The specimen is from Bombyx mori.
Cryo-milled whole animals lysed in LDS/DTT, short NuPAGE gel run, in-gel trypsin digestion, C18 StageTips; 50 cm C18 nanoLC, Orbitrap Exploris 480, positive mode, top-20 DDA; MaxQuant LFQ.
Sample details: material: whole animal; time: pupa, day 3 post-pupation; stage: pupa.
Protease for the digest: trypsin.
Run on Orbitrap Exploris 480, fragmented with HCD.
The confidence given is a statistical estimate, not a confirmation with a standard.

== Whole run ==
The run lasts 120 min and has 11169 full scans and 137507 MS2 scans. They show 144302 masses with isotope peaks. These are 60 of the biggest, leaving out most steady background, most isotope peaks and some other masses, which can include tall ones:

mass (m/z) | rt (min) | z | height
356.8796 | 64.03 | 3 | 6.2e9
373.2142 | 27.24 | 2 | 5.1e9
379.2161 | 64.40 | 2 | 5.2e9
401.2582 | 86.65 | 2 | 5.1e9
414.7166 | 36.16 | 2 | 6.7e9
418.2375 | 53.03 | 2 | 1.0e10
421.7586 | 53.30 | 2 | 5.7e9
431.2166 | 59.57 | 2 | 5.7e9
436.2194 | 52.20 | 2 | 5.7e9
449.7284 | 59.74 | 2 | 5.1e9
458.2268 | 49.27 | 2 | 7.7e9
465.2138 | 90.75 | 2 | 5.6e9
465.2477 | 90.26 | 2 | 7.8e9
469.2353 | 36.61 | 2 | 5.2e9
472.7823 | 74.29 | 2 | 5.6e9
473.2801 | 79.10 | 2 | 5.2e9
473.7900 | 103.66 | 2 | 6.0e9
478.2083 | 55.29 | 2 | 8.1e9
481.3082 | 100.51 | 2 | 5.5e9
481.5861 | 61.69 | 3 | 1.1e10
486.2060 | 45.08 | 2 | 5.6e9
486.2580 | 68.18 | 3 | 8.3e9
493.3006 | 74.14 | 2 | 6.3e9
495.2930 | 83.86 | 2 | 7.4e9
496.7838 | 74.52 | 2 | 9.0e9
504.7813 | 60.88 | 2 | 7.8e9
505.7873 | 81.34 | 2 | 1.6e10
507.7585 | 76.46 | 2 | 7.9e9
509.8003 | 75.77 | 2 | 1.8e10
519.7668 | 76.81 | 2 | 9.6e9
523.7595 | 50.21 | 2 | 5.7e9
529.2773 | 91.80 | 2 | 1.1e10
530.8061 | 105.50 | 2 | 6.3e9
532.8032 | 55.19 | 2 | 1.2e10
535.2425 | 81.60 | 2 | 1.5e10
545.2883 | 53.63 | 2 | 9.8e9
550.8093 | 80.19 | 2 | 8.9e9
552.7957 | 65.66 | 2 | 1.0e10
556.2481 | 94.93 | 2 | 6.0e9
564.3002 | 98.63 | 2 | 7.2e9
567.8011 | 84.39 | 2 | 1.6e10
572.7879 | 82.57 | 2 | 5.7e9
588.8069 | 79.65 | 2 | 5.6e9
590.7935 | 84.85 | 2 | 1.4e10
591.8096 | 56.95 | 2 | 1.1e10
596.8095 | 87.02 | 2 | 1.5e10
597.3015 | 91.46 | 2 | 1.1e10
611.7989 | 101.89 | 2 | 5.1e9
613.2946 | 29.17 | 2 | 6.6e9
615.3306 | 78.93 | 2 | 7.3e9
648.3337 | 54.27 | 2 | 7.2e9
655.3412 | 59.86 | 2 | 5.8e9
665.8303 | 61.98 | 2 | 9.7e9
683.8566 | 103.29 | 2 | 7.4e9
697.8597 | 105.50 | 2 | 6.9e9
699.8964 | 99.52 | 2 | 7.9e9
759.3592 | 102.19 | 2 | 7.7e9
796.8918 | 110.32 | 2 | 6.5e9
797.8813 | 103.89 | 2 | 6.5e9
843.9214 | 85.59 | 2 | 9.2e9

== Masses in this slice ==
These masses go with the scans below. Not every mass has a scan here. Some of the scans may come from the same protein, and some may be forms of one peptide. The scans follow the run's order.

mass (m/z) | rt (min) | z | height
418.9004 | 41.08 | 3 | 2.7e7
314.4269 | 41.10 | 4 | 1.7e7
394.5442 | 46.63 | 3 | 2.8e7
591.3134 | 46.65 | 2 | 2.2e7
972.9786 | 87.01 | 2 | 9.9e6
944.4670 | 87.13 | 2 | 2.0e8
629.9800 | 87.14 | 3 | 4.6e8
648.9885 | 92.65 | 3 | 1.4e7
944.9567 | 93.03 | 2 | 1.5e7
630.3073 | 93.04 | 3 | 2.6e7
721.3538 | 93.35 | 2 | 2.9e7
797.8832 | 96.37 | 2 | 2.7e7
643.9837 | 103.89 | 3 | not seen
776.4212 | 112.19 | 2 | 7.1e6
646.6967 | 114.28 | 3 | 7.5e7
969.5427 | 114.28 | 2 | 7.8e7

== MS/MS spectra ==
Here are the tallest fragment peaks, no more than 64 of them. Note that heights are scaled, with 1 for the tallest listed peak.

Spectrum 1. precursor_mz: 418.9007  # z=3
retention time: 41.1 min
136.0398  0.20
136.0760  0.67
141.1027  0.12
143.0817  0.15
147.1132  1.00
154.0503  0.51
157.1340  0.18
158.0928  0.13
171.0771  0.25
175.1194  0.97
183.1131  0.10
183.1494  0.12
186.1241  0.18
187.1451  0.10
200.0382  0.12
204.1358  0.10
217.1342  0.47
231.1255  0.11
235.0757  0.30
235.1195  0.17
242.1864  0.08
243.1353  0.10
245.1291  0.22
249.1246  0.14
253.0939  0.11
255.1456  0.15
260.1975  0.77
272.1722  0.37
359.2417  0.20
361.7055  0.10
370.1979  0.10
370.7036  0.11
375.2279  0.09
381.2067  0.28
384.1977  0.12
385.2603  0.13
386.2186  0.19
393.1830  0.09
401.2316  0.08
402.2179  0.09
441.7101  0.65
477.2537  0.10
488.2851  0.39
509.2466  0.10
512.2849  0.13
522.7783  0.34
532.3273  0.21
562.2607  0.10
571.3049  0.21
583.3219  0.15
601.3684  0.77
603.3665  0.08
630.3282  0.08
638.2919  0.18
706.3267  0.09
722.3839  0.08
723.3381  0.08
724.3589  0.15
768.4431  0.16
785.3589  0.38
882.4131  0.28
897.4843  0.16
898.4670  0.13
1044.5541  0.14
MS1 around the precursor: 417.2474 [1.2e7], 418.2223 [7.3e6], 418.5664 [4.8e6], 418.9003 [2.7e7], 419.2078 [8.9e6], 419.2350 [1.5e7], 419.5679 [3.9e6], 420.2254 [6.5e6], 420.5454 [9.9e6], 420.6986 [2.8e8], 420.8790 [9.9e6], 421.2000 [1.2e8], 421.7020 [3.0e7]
Rank 1: LPFEK(cam)AHDIK
Probability: 90%
Source protein: Apolipophorins (A0A8R2AHC4)
Identified fragments: 147.1132 (y1), 260.1975 (y2), 522.7783 (y8²⁺), 381.2067 (y9³⁺), 571.3049 (y9²⁺), 768.4431 (y6), 897.4843 (y7), 583.3219 (y5), 1044.5541 (y8), 512.2849 (y4), 183.1494 (a2), 509.2466 (int(K(cam)AHD)), 375.2279 (y3), 630.3282 (int(PFEK(cam)A)), 242.1864 (y2-H2O)

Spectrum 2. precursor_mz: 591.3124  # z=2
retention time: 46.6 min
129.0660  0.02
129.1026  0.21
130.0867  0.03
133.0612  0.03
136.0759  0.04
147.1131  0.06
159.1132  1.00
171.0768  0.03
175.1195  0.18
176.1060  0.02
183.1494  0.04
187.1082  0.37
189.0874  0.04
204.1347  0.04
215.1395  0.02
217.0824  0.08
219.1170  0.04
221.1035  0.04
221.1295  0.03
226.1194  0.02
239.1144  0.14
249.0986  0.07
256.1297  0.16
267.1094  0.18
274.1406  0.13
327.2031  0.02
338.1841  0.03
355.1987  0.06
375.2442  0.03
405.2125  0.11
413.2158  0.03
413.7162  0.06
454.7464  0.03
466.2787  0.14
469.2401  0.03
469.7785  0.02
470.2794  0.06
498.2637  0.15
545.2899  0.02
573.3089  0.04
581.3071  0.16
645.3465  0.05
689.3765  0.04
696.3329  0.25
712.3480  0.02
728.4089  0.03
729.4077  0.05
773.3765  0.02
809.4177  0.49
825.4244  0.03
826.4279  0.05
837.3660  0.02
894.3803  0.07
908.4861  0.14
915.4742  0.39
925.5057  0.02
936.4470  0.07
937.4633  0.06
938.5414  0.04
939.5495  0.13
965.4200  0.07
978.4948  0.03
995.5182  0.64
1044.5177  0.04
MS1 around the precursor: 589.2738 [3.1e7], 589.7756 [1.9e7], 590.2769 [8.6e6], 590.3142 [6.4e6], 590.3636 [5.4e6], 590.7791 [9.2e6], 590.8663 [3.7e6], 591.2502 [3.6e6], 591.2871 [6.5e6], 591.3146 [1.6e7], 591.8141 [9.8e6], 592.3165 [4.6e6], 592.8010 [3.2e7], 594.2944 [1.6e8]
Rank 1: SVSVLDDKYR
Probability: 99%
Source protein: Apolipophorins (A0A8R2AHC4)
Identified fragments: 159.1132 (a2), 995.5182 (y8), 809.4177 (y6), 187.1082 (b2), 696.3329 (y5), 175.1195 (y1), 256.1297 (b3-H2O), 581.3071 (y4), 498.2637 (y8²⁺), 908.4861 (y7), 466.2787 (y3), 274.1406 (b3), 405.2125 (y6²⁺), 355.1987 (b4-H2O), 413.7162 (b8-H2O²⁺), 826.4279 (b8-H2O), 136.0759 (immonium Y), 454.7464 (y7²⁺), 978.4948 (y8-NH3), 338.1841 (y2)

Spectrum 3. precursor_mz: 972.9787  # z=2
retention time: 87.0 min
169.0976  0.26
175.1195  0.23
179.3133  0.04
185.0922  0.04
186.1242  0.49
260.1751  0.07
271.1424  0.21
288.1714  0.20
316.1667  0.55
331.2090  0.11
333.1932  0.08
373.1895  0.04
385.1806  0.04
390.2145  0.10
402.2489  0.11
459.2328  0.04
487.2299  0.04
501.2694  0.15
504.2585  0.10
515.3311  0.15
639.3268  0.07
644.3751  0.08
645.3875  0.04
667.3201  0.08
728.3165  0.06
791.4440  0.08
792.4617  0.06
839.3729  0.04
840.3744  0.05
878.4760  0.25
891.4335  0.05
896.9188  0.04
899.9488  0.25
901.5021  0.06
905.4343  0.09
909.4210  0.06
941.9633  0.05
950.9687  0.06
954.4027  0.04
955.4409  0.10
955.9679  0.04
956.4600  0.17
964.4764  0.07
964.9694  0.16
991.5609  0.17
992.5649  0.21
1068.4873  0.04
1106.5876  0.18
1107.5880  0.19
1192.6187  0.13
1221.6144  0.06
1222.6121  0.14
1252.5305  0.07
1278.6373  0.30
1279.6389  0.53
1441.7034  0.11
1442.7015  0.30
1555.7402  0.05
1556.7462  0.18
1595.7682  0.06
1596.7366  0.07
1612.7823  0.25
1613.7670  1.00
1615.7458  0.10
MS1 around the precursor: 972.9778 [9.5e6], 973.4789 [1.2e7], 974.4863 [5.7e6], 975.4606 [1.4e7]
Rank 1: FK(cam)GNYGDDISFELAGVR
Probability: 50%
Could also be: (cam)-FKGNYGDDISFELAGVR [25%]
The peaks do not settle the modification site.
Source protein: Apolipophorins (A0A8R2AHC4), if the peptide is right
Identified fragments (top candidate): 316.1667 (b2-NH3), 1278.6373 (y12), 878.4760 (y8), 175.1195 (y1), 992.5649 (y9 13C), 1107.5880 (y10 13C), 1106.5876 (y10), 991.5609 (y9), 515.3311 (y5), 1441.7034 (y13), 331.2090 (y3), 402.2489 (y4), 504.2585 (b4), 390.2145 (b3), 667.3201 (b5), 333.1932 (b2), 791.4440 (y7), 644.3751 (y6), 1596.7366 (b14-H2O), 639.3268 (a5), 1221.6144 (y11), 1555.7402 (y14), 373.1895 (b3-NH3), 487.2299 (b4-NH3), 954.4027 (b8), 839.3729 (b7)

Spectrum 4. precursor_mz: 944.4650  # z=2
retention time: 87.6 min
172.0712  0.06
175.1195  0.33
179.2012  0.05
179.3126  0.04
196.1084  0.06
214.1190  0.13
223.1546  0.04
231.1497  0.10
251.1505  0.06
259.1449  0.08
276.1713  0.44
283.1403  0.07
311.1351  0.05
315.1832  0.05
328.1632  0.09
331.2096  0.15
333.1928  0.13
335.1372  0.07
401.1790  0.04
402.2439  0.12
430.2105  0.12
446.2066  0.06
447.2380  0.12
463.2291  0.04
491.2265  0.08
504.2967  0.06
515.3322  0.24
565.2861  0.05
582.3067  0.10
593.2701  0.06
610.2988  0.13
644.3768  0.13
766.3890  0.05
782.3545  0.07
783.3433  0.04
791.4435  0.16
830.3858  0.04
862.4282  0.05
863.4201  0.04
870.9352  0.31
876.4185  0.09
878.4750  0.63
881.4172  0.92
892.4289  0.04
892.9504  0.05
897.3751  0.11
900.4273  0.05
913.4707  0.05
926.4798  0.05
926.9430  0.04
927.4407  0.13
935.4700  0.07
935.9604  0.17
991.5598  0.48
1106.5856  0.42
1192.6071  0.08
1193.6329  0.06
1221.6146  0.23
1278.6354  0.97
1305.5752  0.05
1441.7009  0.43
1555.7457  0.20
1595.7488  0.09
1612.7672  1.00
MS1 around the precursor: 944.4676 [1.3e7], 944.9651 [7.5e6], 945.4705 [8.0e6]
Rank 1: FKGNYGDDISFELAGVR
Probability: 99%
Source protein: Apolipophorins (A0A8R2AHC4)
Identified fragments: 1612.7672 (y15), 1278.6354 (y12), 878.4750 (y8), 991.5598 (y9), 276.1713 (b2), 1441.7009 (y13), 1106.5856 (y10), 175.1195 (y1), 870.9352 (y16²⁺), 515.3322 (y5), 1221.6146 (y11), 1555.7457 (y14), 935.9604 (precursor-NH3²⁺), 791.4435 (y7), 331.2096 (y3), 644.3768 (y6), 333.1928 (b3), 610.2988 (b5), 402.2439 (y4), 447.2380 (b4), 430.2105 (b4-NH3), 897.3751 (b8), 582.3067 (a5), 1595.7488 (y15-NH3), 259.1449 (b2-NH3), 782.3545 (b7), 335.1372 (int(GNY)), 935.4700 (precursor-H2O²⁺), 593.2701 (b5-NH3), 172.0712 (int(GN)), 862.4282 (y16-NH3²⁺), 315.1832 (b3-H2O), 463.2291 (int(KGNY))

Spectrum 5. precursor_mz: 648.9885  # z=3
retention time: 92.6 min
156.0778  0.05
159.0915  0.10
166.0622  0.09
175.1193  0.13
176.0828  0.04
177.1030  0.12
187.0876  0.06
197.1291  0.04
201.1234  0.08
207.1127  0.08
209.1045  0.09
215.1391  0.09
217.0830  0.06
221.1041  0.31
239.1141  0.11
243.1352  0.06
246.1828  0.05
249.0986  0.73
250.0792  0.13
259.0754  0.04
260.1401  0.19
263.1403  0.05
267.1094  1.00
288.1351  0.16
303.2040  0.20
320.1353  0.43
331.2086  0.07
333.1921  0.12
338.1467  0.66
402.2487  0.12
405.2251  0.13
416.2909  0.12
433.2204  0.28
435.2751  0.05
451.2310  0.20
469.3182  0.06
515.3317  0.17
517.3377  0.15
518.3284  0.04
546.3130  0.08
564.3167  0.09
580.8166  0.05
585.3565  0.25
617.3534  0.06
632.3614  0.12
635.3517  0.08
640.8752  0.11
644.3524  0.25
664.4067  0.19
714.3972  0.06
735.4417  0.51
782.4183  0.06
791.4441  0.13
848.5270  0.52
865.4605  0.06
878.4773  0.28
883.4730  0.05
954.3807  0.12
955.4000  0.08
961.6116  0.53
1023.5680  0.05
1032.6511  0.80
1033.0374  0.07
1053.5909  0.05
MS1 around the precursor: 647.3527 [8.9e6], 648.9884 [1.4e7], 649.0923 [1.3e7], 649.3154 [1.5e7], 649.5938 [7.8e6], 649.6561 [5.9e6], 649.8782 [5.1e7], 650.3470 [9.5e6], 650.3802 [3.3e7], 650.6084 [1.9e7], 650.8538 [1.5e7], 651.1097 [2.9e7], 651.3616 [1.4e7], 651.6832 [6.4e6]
Rank 1: FK(cam)GNYGDDISFELAGVR
Probability: 20%
Could also be: (cam)-FKGNYGDDISFELAGVR [15%]
The peaks do not settle the modification site.
Source protein: Apolipophorins (A0A8R2AHC4), if the peptide is right
Identified fragments (top candidate): 878.4773 (y8), 515.3317 (y5), 175.1193 (y1), 791.4441 (y7), 333.1921 (b2), 402.2487 (y4), 331.2086 (y3)

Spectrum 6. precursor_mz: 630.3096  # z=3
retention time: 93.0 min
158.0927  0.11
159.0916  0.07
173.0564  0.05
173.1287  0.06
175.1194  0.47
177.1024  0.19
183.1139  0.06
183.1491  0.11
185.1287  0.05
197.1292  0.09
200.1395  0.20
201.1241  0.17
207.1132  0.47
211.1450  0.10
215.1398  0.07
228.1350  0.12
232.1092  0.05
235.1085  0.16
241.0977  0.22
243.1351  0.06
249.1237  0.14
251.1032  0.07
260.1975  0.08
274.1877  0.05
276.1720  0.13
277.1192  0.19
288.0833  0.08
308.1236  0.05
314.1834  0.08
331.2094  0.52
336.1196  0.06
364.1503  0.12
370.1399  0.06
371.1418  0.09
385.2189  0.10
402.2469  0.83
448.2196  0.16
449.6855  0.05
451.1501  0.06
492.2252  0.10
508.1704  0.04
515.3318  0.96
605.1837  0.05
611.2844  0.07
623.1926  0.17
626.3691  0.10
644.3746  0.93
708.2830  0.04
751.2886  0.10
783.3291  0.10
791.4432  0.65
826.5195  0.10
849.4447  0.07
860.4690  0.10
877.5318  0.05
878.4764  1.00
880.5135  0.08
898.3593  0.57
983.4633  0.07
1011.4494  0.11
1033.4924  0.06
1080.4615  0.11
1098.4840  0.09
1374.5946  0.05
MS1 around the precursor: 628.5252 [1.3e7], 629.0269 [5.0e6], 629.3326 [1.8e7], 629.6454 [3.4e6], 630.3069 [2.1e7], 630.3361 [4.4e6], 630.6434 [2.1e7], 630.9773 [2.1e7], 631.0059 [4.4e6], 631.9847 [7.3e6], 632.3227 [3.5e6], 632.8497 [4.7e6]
Relative to scan 4, this peptide measures about 0.99 Da heavier. Recurring here: that scan's b2, y1, y3, y4, y5, y6, y7 and y8. Shifted by that mass: scan 4's b4 to 448.2196, b5 to 611.2844, b7 to 783.3291, b8 to 898.3593.
Rank 1: FKGN(deam)YGDDISFELAGVR
Probability: 98%
Source protein: Apolipophorins (A0A8R2AHC4)
Identified fragments: 878.4764 (y8), 515.3318 (y5), 644.3746 (y6), 402.2469 (y4), 791.4432 (y7), 898.3593 (b8), 331.2094 (y3), 207.1132 (int(SF-CO)), 175.1194 (y1), 277.1192 (int(FE)), 201.1241 (int(IS)), 448.2196 (b4), 235.1085 (int(SF)), 249.1237 (int(FE-CO)), 276.1720 (b2), 364.1503 (int(SFE)), 228.1350 (int(AGV)), 1080.4615 (b10-H2O), 1011.4494 (b9), 158.0927 (y1-NH3), 385.2189 (y4-NH3), 860.4690 (y8-H2O), 626.3691 (y6-H2O), 783.3291 (b7), 1098.4840 (b10), 314.1834 (y3-NH3), 288.0833 (int(GDD)), 215.1398 (int(EL-CO)), 611.2844 (b5), 243.1351 (int(EL)), 183.1139 (int(IS-H2O)), 173.1287 (int(IS-CO)), 336.1196 (int(GN(deam)Y)), 451.1501 (int(N(deam)YGD)), 173.0564 (int(GN(deam))), 274.1877 (y2), 449.6855 (b8²⁺), 1374.5946 (b12), 185.1287 (int(LA))

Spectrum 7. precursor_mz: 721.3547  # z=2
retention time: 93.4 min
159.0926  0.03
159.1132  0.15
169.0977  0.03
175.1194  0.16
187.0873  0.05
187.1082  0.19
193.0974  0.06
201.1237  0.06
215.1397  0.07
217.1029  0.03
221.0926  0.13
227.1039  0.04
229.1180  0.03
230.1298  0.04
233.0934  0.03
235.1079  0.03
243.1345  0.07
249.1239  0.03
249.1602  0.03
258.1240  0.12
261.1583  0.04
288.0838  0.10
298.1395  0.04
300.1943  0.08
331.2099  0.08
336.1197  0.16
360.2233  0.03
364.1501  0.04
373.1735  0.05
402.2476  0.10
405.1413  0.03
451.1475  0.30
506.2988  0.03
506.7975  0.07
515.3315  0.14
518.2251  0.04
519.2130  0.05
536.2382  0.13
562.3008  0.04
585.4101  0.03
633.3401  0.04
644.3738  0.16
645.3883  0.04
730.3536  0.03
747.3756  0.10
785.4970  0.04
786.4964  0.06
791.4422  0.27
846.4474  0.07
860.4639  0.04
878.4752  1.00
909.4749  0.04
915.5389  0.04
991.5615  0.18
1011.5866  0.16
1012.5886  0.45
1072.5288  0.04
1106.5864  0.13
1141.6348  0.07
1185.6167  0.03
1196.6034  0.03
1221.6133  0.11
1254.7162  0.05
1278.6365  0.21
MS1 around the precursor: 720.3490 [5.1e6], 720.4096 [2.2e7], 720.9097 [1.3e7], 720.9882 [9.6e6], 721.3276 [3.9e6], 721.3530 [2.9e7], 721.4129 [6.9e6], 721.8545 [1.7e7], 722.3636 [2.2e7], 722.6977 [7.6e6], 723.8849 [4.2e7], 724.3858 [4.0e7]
Relative to scan 4, this peptide measures about 446.22 Da lighter. Recurring here: scan 4's y5, y6, y7, y8, y9, y10, y11 and y12. Moved by the same mass: scan 4's b8 to 451.1475 (b4 here).
Rank 1: YGDDISFELAGVR
Probability: 99%
Source protein: Apolipophorins (A0A8R2AHC4)
Identified fragments: 878.4752 (y8), 451.1475 (b4), 791.4422 (y7), 1278.6365 (y12), 991.5615 (y9), 175.1194 (y1), 336.1197 (b3), 644.3738 (y6), 515.3315 (y5), 1106.5864 (y10), 221.0926 (b2), 1221.6133 (y11), 288.0838 (int(GDD)), 402.2476 (y4), 331.2099 (y3), 215.1397 (int(EL-CO)), 243.1345 (int(EL)), 193.0974 (a2), 201.1237 (int(IS)), 860.4639 (y8-H2O), 364.1501 (int(SFE)), 235.1079 (int(SF)), 229.1180 (int(DI))

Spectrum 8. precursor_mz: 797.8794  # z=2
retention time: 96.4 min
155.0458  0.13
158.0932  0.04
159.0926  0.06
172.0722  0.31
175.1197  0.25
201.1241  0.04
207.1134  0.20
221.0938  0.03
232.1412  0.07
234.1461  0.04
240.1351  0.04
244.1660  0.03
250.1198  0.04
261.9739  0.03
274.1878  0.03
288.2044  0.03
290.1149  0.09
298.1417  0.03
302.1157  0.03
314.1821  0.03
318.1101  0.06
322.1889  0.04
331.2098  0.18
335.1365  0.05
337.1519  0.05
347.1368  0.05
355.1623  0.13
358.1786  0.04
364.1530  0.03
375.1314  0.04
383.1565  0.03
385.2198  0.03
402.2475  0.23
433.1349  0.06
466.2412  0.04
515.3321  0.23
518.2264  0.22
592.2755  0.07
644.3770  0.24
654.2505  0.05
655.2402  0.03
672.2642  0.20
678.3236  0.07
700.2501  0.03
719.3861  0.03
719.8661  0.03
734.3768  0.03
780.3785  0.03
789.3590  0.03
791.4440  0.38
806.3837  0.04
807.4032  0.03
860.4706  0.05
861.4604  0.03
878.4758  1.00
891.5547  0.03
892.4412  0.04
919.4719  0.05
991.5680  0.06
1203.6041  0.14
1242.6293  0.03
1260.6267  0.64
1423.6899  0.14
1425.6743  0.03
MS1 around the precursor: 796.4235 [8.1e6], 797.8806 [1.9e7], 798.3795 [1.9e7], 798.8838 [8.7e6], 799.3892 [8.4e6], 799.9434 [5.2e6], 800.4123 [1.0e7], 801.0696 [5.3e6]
Rank 1: GNYGD(-h2o)DISFELAGVR
Probability: 45%
Could also be: GNYGDD(-h2o)ISFELAGVR [45%]
The peaks do not settle the modification site.
Source protein: Apolipophorins (A0A8R2AHC4)
Identified fragments (top candidate): 878.4758 (y8), 1260.6267 (y12), 791.4440 (y7), 172.0722 (b2), 175.1197 (y1), 644.3770 (y6), 402.2475 (y4), 515.3321 (y5), 331.2098 (y3), 1203.6041 (y11), 1423.6899 (y13), 155.0458 (b2-NH3), 991.5680 (y9), 318.1101 (b3-NH3), 433.1349 (int(YGD(-h2o)D)), 335.1365 (b3), 860.4706 (y8-H2O), 201.1241 (int(IS)), 158.0932 (y1-NH3), 375.1314 (b4-NH3), 385.2198 (y4-NH3), 383.1565 (int(GD(-h2o)DI)), 364.1530 (int(SFE)), 314.1821 (y3-NH3), 274.1878 (y2), 221.0938 (int(YG))

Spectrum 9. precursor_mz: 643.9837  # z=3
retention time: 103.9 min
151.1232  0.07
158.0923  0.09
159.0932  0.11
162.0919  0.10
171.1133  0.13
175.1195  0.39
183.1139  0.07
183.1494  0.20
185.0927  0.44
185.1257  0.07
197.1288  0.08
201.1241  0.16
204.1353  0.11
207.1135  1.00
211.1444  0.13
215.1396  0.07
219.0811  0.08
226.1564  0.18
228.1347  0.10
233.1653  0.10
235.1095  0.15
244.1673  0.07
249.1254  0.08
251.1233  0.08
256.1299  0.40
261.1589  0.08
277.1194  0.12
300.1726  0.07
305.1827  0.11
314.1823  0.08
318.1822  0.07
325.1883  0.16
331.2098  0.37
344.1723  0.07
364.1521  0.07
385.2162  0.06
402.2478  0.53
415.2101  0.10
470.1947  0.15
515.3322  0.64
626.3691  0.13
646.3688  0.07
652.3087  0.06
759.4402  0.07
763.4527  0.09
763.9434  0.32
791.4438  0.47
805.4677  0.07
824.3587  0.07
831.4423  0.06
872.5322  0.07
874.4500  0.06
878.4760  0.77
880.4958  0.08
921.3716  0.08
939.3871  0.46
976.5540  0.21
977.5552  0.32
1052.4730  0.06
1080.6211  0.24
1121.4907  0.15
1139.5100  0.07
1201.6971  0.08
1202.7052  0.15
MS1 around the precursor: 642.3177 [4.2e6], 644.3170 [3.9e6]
Against scan 4, this peptide measures about 42.01 Da heavier. Recurring here: that scan's y1, y3, y4, y5, y7 and y8. Moved by the same mass: that scan's b2 to 318.1822, b5 to 652.3087, b7 to 824.3587, b8 to 939.3871.
Rank 1: (ac)-FKGNYGDDISFELAGVR
Probability: 75%
Source protein: Apolipophorins (A0A8R2AHC4), if the peptide is right
Identified fragments: 207.1135 (int(SF-CO)), 878.4760 (y8), 515.3322 (y5), 402.2478 (y4), 791.4438 (y7), 939.3871 (b8), 175.1195 (y1), 331.2098 (y3), 201.1241 (int(IS)), 1121.4907 (b10-H2O), 470.1947 (b8²⁺), 235.1095 (int(SF)), 626.3691 (y6-H2O), 277.1194 (int(FE)), 228.1347 (int(AGV)), 162.0919 (a1), 158.0923 (y1-NH3), 249.1254 (int(FE-CO)), 921.3716 (b8-H2O), 314.1823 (y3-NH3), 183.1139 (int(IS-H2O)), 364.1521 (int(SFE)), 300.1726 (b2-H2O), 824.3587 (b7), 318.1822 (b2), 1139.5100 (b10), 1052.4730 (b9), 385.2162 (y4-NH3), 652.3087 (b5)

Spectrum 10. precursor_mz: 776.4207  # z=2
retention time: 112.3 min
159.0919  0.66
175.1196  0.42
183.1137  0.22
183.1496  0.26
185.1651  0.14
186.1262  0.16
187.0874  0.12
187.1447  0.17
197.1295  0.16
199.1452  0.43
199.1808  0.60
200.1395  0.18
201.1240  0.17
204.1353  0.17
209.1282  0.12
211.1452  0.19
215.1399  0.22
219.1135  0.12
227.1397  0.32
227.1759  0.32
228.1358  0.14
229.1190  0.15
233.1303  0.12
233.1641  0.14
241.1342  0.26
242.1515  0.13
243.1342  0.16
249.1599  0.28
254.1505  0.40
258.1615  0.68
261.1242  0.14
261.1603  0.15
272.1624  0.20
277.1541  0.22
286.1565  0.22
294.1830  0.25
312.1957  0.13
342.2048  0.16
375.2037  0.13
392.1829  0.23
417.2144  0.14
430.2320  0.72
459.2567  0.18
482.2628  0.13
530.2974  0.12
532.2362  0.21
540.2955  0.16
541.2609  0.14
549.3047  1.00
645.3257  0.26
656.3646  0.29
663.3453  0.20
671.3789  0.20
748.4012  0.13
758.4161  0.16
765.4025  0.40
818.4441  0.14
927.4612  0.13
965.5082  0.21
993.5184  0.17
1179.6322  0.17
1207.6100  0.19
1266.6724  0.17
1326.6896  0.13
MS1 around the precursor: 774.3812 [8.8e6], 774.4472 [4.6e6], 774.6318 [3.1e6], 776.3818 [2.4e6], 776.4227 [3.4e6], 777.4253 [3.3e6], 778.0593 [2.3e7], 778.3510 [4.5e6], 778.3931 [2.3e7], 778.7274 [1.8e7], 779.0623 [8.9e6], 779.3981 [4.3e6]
Rank 1: WVSTIFFLQPEGK
Probability: 90%
Source protein: Apolipophorins (A0A8R2AHC4)
Identified fragments: 430.2320 (y4), 258.1615 (a2), 159.0919 (immonium W), 286.1565 (b2), 965.5082 (y8), 671.3789 (y6), 1266.6724 (y11), 1179.6322 (y10), 204.1353 (y2), 186.1262 (y2-H2O), 818.4441 (y7), 541.2609 (y5-NH3)

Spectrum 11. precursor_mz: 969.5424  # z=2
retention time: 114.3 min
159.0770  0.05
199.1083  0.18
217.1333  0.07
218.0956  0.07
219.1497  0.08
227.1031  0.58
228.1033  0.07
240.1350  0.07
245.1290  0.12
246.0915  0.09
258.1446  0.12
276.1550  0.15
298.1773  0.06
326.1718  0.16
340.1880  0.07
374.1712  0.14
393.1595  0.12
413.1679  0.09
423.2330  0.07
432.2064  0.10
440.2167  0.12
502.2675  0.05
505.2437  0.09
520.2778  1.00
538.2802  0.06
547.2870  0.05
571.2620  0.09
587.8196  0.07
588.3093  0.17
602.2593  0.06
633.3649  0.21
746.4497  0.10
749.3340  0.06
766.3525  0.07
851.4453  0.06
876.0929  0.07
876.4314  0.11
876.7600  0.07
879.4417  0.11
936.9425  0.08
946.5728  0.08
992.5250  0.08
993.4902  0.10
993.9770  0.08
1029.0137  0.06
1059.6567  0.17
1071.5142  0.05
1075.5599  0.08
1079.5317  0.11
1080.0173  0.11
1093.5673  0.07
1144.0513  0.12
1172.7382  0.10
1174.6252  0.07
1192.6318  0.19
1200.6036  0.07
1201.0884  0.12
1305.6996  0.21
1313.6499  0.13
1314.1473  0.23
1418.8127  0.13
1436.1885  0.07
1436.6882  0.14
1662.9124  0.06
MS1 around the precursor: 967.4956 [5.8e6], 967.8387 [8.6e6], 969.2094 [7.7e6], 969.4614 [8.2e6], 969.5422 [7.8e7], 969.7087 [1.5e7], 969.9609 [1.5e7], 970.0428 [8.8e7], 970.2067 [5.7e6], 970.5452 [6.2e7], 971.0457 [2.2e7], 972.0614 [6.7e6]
Rank 1: KFNDNFILTVILPFEK
Probability: 99%
Source protein: Apolipophorins (A0A8R2AHC4)
Identified fragments: 520.2778 (y4), 1305.6996 (b11), 633.3649 (y5), 1192.6318 (b10), 1059.6567 (y9), 588.3093 (b10-NH3²⁺), 276.1550 (y2), 374.1712 (int(PFE)), 1418.8127 (b12), 258.1446 (y2-H2O), 245.1290 (int(PF)), 879.4417 (b7), 746.4497 (y6), 1172.7382 (y10), 505.2437 (b4), 992.5250 (b8), 946.5728 (y8), 1075.5599 (b9-H2O), 1174.6252 (b10-H2O), 217.1333 (int(PF-CO)), 587.8196 (b10-H2O²⁺), 1093.5673 (b9), 766.3525 (b6), 423.2330 (y3), 749.3340 (b6-NH3), 538.2802 (b9-H2O²⁺), 851.4453 (a7), 1662.9124 (b14), 602.2593 (b5-NH3), 547.2870 (b9²⁺), 502.2675 (y4-H2O)

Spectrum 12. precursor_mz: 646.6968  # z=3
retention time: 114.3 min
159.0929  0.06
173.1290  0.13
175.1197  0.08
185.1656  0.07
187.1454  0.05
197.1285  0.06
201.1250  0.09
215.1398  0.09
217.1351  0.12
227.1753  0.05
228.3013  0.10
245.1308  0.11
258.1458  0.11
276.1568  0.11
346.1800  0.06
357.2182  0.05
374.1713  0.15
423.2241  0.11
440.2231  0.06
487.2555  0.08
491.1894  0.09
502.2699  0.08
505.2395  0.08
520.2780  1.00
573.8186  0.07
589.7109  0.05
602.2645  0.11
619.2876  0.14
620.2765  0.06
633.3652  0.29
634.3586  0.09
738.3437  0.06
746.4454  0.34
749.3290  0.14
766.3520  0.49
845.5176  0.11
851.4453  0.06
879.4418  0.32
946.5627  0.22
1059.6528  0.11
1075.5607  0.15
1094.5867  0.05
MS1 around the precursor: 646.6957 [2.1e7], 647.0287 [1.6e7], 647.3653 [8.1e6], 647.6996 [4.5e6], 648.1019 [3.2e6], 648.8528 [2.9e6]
Same neutral mass as scan 11, at another charge and at about the same time. Recurring here: scan 11's b7, y2, y3, y4, y5, y6, y8 and y9.
Rank 1: KFNDNFILTVILPFEK
Probability: 99%
Source protein: Apolipophorins (A0A8R2AHC4)
Identified fragments: 520.2780 (y4), 766.3520 (b6), 746.4454 (y6), 879.4418 (b7), 633.3652 (y5), 946.5627 (y8), 1075.5607 (b9-H2O), 374.1713 (int(PFE)), 749.3290 (b6-NH3), 619.2876 (b5), 173.1290 (int(TV-CO)), 217.1351 (int(PF-CO)), 258.1458 (y2-H2O), 276.1568 (y2), 1059.6528 (y9), 245.1308 (int(PF)), 845.5176 (y7), 423.2241 (y3), 602.2645 (b5-NH3), 491.1894 (int(FNDN)), 215.1398 (int(LT)), 201.1250 (int(TV)), 505.2395 (b4), 502.2699 (y4-H2O), 487.2555 (int(LPFE)), 851.4453 (a7), 197.1285 (int(LT-H2O)), 440.2231 (b7²⁺), 187.1454 (int(LT-CO)), 227.1753 (int(IL))

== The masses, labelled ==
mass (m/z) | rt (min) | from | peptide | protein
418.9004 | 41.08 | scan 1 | LPFEK(cam)AHDIK | Apolipophorins (A0A8R2AHC4)
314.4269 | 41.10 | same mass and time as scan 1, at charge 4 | LPFEK(cam)AHDIK | Apolipophorins (A0A8R2AHC4)
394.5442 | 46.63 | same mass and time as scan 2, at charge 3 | SVSVLDDKYR | Apolipophorins (A0A8R2AHC4)
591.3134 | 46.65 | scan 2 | SVSVLDDKYR | Apolipophorins (A0A8R2AHC4)
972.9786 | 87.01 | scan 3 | FK(cam)GNYGDDISFELAGVR (only a guess) | Apolipophorins (A0A8R2AHC4), if the peptide is right
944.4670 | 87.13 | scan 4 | FKGNYGDDISFELAGVR | Apolipophorins (A0A8R2AHC4)
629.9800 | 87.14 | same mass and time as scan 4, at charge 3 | FKGNYGDDISFELAGVR | Apolipophorins (A0A8R2AHC4)
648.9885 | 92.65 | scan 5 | FK(cam)GNYGDDISFELAGVR (only a guess) | Apolipophorins (A0A8R2AHC4), if the peptide is right
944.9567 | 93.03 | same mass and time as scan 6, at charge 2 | FKGN(deam)YGDDISFELAGVR | Apolipophorins (A0A8R2AHC4)
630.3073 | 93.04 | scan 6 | FKGN(deam)YGDDISFELAGVR | Apolipophorins (A0A8R2AHC4)
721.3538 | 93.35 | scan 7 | YGDDISFELAGVR | Apolipophorins (A0A8R2AHC4)
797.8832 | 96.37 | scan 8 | GNYGD(-h2o)DISFELAGVR (site uncertain) | Apolipophorins (A0A8R2AHC4)
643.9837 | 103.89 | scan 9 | (ac)-FKGNYGDDISFELAGVR (uncertain) | Apolipophorins (A0A8R2AHC4), if the peptide is right
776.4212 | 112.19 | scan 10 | WVSTIFFLQPEGK | Apolipophorins (A0A8R2AHC4)
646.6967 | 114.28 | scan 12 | KFNDNFILTVILPFEK | Apolipophorins (A0A8R2AHC4)
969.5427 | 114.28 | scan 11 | KFNDNFILTVILPFEK | Apolipophorins (A0A8R2AHC4)

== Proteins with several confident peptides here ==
- Scans 1, 2, 4, 6, 7, 8, 10, 11 and 12: 7 peptides of Apolipophorins (A0A8R2AHC4). These scans cover residues 1663-1689 and 1700-1733 of its 3317 residues. Scans 3, 5 and 9 may belong here too.